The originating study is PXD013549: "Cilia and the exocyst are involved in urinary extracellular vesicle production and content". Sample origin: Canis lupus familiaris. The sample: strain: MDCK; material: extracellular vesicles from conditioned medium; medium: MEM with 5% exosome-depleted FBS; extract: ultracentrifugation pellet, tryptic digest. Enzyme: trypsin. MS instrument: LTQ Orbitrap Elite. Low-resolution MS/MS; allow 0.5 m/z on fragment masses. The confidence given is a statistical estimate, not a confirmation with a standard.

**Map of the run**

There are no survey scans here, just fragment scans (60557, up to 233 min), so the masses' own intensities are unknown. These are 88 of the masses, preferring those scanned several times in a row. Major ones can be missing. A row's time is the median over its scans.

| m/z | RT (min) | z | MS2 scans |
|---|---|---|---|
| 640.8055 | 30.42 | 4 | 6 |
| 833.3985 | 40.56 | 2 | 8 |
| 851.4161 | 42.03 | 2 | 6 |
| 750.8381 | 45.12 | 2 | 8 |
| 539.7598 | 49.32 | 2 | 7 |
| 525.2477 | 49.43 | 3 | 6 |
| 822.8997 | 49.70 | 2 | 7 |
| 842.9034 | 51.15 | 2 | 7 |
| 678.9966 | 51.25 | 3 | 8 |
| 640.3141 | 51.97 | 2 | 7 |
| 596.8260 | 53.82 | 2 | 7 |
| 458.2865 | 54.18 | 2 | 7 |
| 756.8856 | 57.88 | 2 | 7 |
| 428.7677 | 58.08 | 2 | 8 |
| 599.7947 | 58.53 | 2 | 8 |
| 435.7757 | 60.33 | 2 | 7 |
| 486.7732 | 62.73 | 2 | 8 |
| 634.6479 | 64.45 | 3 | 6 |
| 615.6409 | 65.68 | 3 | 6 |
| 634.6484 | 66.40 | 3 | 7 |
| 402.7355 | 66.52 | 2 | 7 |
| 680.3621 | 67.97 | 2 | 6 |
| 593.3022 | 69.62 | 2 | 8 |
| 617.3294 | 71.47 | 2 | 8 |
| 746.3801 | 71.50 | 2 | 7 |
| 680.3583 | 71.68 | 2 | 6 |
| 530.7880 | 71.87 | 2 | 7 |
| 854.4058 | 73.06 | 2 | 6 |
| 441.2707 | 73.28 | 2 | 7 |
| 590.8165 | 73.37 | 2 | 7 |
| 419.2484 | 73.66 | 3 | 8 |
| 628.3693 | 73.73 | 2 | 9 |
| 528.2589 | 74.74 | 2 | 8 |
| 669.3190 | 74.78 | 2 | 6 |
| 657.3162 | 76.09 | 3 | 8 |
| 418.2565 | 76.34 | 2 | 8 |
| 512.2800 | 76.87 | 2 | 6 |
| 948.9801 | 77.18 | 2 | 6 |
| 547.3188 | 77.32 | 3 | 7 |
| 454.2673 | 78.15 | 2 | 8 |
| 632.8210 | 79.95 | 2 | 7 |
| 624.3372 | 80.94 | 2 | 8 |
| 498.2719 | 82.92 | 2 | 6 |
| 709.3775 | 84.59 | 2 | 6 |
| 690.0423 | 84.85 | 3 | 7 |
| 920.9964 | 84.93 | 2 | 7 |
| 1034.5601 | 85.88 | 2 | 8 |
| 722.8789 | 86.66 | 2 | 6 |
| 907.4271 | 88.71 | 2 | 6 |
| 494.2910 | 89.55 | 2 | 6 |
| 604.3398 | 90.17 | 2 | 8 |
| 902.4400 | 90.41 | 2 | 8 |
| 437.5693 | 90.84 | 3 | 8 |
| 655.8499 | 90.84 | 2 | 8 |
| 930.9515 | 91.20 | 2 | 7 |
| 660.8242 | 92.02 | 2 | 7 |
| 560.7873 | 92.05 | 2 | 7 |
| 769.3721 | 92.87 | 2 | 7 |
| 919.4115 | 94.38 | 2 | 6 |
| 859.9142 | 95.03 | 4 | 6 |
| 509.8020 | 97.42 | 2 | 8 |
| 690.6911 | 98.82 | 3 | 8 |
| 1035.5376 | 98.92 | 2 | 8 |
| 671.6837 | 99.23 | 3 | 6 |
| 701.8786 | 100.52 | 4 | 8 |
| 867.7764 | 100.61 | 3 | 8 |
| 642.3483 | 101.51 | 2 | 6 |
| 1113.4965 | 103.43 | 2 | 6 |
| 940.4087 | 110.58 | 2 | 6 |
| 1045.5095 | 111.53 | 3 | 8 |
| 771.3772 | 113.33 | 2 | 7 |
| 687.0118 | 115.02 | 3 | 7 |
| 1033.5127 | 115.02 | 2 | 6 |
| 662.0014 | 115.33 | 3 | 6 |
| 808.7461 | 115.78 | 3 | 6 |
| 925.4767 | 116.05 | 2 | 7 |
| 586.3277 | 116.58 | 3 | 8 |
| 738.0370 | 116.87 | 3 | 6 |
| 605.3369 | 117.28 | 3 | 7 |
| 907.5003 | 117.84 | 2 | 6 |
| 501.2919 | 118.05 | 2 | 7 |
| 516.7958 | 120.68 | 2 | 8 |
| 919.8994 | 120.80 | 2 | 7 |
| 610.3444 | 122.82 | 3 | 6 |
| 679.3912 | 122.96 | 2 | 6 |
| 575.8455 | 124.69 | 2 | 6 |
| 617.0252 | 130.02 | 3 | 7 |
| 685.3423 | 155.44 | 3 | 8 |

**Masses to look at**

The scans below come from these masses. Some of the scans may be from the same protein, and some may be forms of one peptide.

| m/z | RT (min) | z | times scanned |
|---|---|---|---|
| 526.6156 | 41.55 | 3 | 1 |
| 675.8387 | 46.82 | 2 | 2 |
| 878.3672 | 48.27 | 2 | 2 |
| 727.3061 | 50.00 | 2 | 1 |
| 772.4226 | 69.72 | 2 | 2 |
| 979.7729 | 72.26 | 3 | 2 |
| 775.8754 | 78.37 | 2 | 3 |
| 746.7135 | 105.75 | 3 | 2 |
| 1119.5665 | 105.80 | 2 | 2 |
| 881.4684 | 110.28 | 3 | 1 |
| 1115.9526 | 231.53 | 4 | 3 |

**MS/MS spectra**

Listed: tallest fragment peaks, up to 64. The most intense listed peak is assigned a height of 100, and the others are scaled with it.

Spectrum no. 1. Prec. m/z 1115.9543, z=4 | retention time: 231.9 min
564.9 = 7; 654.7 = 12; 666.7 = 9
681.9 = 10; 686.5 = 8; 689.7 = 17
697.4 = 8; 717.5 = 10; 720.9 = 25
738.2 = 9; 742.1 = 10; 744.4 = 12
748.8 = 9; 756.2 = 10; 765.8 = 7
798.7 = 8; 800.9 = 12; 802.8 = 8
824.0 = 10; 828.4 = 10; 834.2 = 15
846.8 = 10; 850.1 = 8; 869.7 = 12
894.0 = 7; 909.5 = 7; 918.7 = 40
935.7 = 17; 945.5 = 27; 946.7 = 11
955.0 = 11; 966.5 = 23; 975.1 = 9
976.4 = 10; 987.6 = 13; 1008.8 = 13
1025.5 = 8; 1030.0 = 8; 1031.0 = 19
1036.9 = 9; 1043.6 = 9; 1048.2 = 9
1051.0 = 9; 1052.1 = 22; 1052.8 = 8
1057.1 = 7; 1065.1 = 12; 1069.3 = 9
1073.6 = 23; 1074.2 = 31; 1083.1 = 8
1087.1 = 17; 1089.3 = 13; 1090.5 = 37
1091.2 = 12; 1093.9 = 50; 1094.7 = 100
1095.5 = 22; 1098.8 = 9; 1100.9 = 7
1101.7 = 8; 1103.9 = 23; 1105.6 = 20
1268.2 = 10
Annotated peaks: no assignments
First choice: no peptide assigned

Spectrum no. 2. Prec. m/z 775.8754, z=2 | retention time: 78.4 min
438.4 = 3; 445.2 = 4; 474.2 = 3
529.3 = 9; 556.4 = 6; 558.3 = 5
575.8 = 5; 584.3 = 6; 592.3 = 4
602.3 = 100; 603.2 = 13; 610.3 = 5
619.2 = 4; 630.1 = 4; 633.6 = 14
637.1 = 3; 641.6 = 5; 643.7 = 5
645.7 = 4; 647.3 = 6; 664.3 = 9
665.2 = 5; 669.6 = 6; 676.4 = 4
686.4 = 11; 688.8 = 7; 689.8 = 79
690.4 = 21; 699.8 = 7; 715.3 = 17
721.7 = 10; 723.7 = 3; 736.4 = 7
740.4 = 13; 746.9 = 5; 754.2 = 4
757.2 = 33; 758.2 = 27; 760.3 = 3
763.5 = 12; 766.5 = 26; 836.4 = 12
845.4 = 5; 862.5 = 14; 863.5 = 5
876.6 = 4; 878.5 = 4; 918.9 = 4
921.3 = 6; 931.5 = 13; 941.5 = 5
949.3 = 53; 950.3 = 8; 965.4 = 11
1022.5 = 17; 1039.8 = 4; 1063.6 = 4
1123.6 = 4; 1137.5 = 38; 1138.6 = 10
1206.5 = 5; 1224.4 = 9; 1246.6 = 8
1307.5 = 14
Annotated peaks:
- b_5, 529.3
- y_5-H2O, 584.3
- y_5, 602.3
- y_5 M+1, 603.2
- y_10^2, 633.6
- y_11^2, 689.8
- y_6, 715.3
- b_7, 836.4
- y_7-NH3, 845.4
- y_7, 862.5
- y_7 M+1, 863.5
- b_8-H2O, 931.5
- b_8, 949.3
- b_8 M+1, 950.3
- y_8, 1022.5
- y_9, 1137.5
- y_9 M+1, 1138.6
- b_10, 1206.5
- b_11, 1307.5
First choice: GDLKDC(cam)FIPC(cam)TPK
Posterior probability: 99%
Source protein: C-1-tetrahydrofolate synthase, cytoplasmic (MTHFD1, A0A8C0QQP0)

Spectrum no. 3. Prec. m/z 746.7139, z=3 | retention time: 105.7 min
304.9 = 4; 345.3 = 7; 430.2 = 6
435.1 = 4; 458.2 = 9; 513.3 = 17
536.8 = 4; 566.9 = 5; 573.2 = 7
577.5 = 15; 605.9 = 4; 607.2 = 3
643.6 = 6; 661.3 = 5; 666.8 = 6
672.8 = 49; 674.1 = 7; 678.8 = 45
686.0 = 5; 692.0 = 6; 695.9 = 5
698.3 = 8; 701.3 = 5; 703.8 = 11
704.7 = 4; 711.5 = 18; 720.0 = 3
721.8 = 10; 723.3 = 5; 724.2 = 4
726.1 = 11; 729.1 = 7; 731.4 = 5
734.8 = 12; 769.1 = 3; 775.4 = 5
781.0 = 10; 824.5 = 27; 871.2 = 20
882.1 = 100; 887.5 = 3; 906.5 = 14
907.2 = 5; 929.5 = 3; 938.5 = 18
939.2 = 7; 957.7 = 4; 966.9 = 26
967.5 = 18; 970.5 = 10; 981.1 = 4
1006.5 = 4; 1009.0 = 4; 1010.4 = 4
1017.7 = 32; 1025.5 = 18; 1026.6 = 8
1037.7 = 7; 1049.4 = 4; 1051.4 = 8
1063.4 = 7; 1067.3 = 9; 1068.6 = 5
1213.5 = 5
Annotated peaks:
- b_5-H2O, 458.2
- y_9^2, 513.3
- b_6-H2O, 573.2
- y_10^2, 577.5
- b_11^2, 607.2
- y_18-H2O^3, 672.8
- y_18^3, 678.8
- y_6, 698.3
- b_13-H2O^2, 711.5
- y_12^2, 723.3
- y_13^2, 781.0
- y_14^2, 824.5
- y_15^2, 882.1
- y_16^2, 938.5
- y_17^2, 966.9
- y_18^2, 1017.7
- y_9, 1025.5
- y_9 M+1, 1026.6
- b_10-H2O, 1067.3
- b_11, 1213.5
First choice: GFTGIDSDYEKPETPELVLK
Posterior probability: 99%
Source protein: 3'-phosphoadenosine 5'-phosphosulfate synthase 2 (PAPSS2, A0A8P0T059)

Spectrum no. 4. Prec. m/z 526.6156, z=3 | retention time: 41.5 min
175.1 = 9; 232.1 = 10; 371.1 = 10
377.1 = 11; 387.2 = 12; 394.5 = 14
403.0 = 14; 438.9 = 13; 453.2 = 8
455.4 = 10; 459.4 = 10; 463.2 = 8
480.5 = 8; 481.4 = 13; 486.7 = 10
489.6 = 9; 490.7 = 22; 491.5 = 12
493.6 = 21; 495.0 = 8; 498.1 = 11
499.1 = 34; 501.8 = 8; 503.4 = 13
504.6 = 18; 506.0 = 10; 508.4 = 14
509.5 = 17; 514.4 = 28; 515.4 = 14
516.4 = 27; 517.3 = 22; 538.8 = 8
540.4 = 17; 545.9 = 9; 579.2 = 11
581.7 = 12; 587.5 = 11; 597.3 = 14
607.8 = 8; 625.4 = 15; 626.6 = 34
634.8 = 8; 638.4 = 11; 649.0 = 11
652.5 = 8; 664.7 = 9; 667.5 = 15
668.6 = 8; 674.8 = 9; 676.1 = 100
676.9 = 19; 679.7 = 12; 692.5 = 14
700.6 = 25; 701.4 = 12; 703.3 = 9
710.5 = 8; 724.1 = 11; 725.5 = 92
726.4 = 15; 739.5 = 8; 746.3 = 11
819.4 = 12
Annotated peaks:
- y_1, 175.1
- y_7^2, 455.4
- y_8^2, 490.7
- b_5, 499.1
- y_4, 503.4
- y_9^2, 540.4
- y_11^2, 626.6
- b_7-NH3, 652.5
- y_12^2, 676.1
- y_13^2, 725.5
- y_6, 746.3
First choice: KVVGDVAYNEAKER
Posterior probability: 99%
Source protein: C-1-tetrahydrofolate synthase, cytoplasmic (MTHFD1, A0A8C0QQP0)

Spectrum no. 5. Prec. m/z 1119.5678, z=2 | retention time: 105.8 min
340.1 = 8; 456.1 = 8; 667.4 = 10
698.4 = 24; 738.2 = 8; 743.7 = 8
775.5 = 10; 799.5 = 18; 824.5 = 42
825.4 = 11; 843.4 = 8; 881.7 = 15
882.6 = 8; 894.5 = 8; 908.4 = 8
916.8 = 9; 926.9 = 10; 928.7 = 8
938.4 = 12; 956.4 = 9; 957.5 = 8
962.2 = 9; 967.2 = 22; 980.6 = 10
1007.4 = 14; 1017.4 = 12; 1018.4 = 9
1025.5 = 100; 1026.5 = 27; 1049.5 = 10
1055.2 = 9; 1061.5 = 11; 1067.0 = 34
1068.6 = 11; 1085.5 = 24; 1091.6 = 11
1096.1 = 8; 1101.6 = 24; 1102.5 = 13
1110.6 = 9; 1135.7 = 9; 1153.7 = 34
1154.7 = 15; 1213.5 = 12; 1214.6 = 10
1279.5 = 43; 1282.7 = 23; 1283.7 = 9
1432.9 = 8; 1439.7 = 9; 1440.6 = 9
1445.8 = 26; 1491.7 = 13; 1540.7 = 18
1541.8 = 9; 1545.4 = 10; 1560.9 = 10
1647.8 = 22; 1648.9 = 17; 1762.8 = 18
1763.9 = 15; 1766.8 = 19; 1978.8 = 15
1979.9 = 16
Same neutral mass as scan 3, at another charge and at about the same time. Recurring here: that scan's b_11, y_6, y_9, y_14^2, y_17^2 and y_18^2.
Annotated peaks:
- y_6, 698.4
- y_7, 799.5
- y_14^2, 824.5
- b_9-H2O or y_16^2, 938.4
- b_9, 956.4
- y_17^2, 967.2
- y_18^2, 1017.4
- y_9, 1025.5
- y_9 M+1, 1026.5
- b_10, 1085.5
- p-H2O^2, 1110.6
- y_10-H2O, 1135.7
- y_10, 1153.7
- y_10 M+1, 1154.7
- b_11, 1213.5
- b_11 M+1, 1214.6
- y_11, 1282.7
- y_11 M+1, 1283.7
- b_13, 1439.7
- b_13 M+1, 1440.6
- y_12, 1445.8
- b_14, 1540.7
- b_14 M+1, 1541.8
- y_13, 1560.9
- y_14, 1647.8
- y_14 M+1, 1648.9
- y_15, 1762.8
- y_15 M+1, 1763.9
- b_16, 1766.8
- b_18, 1978.8
- b_18 M+1, 1979.9
First choice: GFTGIDSDYEKPETPELVLK
Posterior probability: 99%
Source protein: 3'-phosphoadenosine 5'-phosphosulfate synthase 2 (PAPSS2, A0A8P0T059)

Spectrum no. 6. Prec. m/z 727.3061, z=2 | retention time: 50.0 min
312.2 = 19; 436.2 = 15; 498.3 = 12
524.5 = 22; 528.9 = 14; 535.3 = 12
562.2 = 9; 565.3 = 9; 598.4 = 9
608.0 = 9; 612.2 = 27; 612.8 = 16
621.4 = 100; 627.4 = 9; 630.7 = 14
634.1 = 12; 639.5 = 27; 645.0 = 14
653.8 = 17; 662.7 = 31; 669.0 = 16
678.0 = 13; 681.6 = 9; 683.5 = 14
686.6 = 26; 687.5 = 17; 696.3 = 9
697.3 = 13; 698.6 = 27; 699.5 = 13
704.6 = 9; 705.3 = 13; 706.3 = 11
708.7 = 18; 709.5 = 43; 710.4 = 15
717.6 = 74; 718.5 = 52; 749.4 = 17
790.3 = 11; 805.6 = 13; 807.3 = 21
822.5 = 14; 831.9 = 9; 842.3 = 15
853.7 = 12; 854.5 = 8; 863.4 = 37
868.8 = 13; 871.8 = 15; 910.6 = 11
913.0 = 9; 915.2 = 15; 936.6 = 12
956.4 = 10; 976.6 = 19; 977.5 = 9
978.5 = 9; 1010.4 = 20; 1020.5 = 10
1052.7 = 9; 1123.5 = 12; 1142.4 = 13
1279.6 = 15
Annotated peaks:
- y_2, 312.2
- y_4, 498.3
- y_10^2, 621.4
- b_6, 705.3
- y_6, 749.4
- b_7, 842.3
- y_7, 863.4
- b_8, 956.4
- y_8, 1010.4
- b_10, 1142.4
- b_11, 1279.6
First choice: PDAC(cam)FNHNGEHR
Posterior probability: 99%
Source protein: Thrombospondin-1 (THBS1, A0A8I3PPU8)

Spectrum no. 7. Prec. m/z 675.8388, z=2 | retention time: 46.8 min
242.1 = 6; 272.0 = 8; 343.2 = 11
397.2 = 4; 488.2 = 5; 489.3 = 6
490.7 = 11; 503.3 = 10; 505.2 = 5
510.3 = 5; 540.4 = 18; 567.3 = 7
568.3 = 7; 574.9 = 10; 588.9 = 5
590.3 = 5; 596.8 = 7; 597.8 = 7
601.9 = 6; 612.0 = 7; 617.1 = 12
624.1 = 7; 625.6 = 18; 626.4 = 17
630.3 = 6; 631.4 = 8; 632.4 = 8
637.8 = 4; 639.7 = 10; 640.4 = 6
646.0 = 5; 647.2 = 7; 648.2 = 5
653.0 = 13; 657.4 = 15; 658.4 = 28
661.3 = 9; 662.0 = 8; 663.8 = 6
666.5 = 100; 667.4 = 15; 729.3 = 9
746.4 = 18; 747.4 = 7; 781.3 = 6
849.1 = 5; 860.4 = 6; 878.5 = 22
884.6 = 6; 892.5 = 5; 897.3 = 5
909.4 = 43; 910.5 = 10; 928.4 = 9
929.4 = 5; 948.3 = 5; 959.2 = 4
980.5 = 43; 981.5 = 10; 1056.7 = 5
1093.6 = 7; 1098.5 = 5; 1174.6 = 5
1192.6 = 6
Relative to scan 4, this peptide measures about 227.16 Da lighter. Recurring here: that scan's y_4, y_6, y_8^2 and y_9^2. Shifted by that mass: that scan's b_5 to 272.0 (b_3 here).
Annotated peaks:
- b_3, 272.0
- a_4, 343.2
- y_8^2, 490.7
- y_4, 503.3
- y_9^2, 540.4
- y_10^2, 597.8
- y_5, 632.4
- p-H2O^2, 666.5
- y_6-NH3, 729.3
- y_6, 746.4
- y_6 M+1, 747.4
- y_7-NH3, 892.5
- y_7, 909.4
- y_7 M+1, 910.5
- y_8, 980.5
- y_8 M+1, 981.5
First choice: VGDVAYNEAKER
Posterior probability: 99%
Source protein: C-1-tetrahydrofolate synthase, cytoplasmic (MTHFD1, A0A8C0QQP0)

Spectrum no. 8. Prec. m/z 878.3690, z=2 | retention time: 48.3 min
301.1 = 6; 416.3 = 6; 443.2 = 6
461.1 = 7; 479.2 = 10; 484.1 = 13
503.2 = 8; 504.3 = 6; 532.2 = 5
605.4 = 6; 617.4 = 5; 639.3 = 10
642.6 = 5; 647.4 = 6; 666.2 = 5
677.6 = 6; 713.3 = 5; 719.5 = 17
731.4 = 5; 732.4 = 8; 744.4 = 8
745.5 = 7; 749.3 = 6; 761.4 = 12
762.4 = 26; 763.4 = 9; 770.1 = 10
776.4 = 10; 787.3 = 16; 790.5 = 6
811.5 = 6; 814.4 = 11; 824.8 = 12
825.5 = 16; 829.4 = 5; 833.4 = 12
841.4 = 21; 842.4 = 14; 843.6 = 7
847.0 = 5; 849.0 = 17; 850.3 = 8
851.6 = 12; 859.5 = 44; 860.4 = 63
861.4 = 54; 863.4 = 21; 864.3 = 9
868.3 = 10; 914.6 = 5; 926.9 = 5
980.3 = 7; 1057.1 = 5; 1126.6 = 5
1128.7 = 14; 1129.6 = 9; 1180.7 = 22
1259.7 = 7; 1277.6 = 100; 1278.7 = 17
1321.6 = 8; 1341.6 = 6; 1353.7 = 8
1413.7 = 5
Annotated peaks:
- b_3-H2O, 301.1
- b_4-H2O, 461.1
- b_4, 479.2
- y_5, 605.4
- y_12^2, 639.3
- y_6 or y_13^2, 719.5
- y_14^2, 770.1
- y_7, 776.4
- y_8, 863.4
- y_8 M+1, 864.3
- b_9, 980.3
- y_11, 1180.7
- y_12-H2O, 1259.7
- y_12, 1277.6
- y_12 M+1, 1278.7
- b_13, 1321.6
First choice: C(cam)GTC(cam)PPGYSGNGIQC(cam)K
Posterior probability: 99%
Source protein: Thrombospondin-1 (THBS1, A0A8I3PPU8)

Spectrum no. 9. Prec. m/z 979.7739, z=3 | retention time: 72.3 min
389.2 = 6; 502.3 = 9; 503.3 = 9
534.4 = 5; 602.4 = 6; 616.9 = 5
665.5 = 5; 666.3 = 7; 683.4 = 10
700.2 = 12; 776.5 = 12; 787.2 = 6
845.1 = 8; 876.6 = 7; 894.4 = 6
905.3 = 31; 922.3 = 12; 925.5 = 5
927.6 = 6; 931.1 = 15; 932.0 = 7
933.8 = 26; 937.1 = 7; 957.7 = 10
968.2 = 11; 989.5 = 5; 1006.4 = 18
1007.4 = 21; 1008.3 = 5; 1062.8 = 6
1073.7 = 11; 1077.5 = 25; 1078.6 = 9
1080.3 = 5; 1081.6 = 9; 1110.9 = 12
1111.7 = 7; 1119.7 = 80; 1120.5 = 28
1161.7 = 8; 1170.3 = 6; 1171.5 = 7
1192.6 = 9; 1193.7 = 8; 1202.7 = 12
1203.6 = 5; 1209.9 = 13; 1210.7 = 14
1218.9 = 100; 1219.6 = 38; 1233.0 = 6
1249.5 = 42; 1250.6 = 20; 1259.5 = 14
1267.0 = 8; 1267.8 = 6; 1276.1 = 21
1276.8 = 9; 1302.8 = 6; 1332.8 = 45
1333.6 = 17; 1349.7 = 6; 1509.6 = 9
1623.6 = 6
Annotated peaks:
- b_4, 502.3
- y_4, 534.4
- b_6, 700.2
- y_6, 776.5
- y_15^2, 876.6
- y_7, 905.3
- b_17-NH3^2 or b_17-H2O^2, 922.3
- b_8, 925.5
- b_17^2, 931.1
- y_17^2, 933.8
- b_18-H2O^2, 957.7
- y_8, 1006.4
- y_18^2, 1007.4
- y_9, 1077.5
- y_9 M+1, 1078.6
- b_20^2, 1081.6
- y_20-NH3^2 or y_20-H2O^2, 1110.9
- y_20^2, 1119.7
- y_10, 1192.6
- y_10 M+1, 1193.7
- b_22^2, 1202.7
- y_22^2, 1218.9
- y_11, 1249.5
- y_11 M+1, 1250.6
- b_23^2, 1259.5
- y_23^2, 1276.1
- y_24^2, 1332.8
- y_14, 1623.6
First choice: LC(cam)NNPTPQFGGKDC(cam)VGDATENQIC(cam)NK
Posterior probability: 99%
Source protein: Thrombospondin-1 (THBS1, A0A8I3PPU8)

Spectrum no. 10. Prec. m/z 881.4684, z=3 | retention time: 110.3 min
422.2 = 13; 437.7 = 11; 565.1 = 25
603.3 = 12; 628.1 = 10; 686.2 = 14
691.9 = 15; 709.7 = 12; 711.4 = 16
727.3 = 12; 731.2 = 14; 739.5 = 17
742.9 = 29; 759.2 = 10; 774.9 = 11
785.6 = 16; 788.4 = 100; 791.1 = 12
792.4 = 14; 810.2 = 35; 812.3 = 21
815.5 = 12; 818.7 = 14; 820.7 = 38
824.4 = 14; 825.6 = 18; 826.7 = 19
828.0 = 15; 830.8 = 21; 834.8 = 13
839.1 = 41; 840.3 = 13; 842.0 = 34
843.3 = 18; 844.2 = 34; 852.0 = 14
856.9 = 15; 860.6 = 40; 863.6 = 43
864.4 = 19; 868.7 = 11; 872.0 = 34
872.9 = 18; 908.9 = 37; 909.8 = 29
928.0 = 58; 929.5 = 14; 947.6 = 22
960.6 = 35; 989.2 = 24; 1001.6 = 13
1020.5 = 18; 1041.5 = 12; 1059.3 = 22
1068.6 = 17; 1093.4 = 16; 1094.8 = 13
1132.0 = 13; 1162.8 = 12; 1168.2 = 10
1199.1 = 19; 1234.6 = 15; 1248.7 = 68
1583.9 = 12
Annotated peaks:
- y_5, 603.3
- b_13^2, 686.2
- y_6, 731.2
- b_14^2, 742.9
- y_7, 788.4
- b_15^2, 792.4
- b_16^2, 842.0
- y_16^2, 843.3
- b_8, 844.2
- b_18^2, 928.0
- b_19-H2O^2, 947.6
- y_9, 960.6
- b_20^2, 1020.5
- y_10-H2O, 1041.5
- y_10, 1059.3
- b_23^2, 1199.1
- b_24^2, 1248.7
- b_15, 1583.9
First choice: TANLSEEVNKGDILVVATGQPEMVK
Posterior probability: 99%
Source protein: C-1-tetrahydrofolate synthase, cytoplasmic (MTHFD1, A0A8C0QQP0)

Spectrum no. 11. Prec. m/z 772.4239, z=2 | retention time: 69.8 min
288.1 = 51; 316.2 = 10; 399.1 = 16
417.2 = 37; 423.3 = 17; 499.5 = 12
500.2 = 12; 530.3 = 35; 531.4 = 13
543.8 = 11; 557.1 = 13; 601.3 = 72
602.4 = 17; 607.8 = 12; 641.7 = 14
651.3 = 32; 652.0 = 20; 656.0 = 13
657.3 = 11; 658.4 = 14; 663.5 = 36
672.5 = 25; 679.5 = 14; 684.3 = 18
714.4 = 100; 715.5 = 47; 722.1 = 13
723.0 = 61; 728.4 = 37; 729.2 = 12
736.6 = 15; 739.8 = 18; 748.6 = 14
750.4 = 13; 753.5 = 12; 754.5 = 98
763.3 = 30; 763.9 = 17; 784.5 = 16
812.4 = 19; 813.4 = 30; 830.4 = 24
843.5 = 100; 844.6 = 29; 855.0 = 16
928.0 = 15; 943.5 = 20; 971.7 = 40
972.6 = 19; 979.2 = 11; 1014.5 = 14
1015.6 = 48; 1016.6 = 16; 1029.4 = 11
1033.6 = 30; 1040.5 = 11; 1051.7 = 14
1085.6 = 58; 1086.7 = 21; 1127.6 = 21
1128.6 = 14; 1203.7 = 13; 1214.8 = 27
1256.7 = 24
Annotated peaks:
- y_2, 288.1
- y_3, 417.2
- y_4, 530.3
- y_4 M+1, 531.4
- y_5, 601.3
- y_5 M+1, 602.4
- y_10^2, 607.8
- y_11^2, 672.5
- b_6-NH3, 684.3
- y_6, 714.4
- y_6 M+1, 715.5
- y_12^2, 723.0
- p-H2O^2, 763.3
- b_7-H2O, 812.4
- b_7-NH3, 813.4
- b_7, 830.4
- y_7, 843.5
- y_7 M+1, 844.6
- b_8, 943.5
- y_8, 971.7
- y_8 M+1, 972.6
- b_9, 1014.5
- y_9, 1085.6
- y_9 M+1, 1086.7
- b_10, 1127.6
- b_10 M+1, 1128.6
- y_10, 1214.8
- b_11, 1256.7
First choice: VTEENKELAIELR
Posterior probability: 99%
Source protein: Thrombospondin-1 (THBS1, A0A8I3PPU8)

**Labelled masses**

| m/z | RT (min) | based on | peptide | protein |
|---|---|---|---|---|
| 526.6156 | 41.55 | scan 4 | KVVGDVAYNEAKER | MTHFD1 |
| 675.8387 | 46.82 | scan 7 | VGDVAYNEAKER | MTHFD1 |
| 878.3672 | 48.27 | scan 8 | C(cam)GTC(cam)PPGYSGNGIQC(cam)K | THBS1 |
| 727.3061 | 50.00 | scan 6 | PDAC(cam)FNHNGEHR | THBS1 |
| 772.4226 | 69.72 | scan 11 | VTEENKELAIELR | THBS1 |
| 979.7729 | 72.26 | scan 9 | LC(cam)NNPTPQFGGKDC(cam)VGDATENQIC(cam)NK | THBS1 |
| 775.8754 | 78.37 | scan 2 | GDLKDC(cam)FIPC(cam)TPK | MTHFD1 |
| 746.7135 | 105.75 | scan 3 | GFTGIDSDYEKPETPELVLK | PAPSS2 |
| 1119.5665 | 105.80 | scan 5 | GFTGIDSDYEKPETPELVLK | PAPSS2 |
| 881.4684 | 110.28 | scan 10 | TANLSEEVNKGDILVVATGQPEMVK | MTHFD1 |
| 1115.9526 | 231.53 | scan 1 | not assigned | - |

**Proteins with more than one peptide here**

- Scans 2, 4, 7 and 10: 4 peptides of C-1-tetrahydrofolate synthase, cytoplasmic (MTHFD1, A0A8C0QQP0). These scans cover residues 138-150, 199-223 and 251-264 of its 935 residues.
- Scans 6, 8, 9 and 11: 4 peptides of Thrombospondin-1 (THBS1, A0A8I3PPU8). These scans cover residues 589-601, 806-831, 860-875 and 884-895 of its 1458 residues.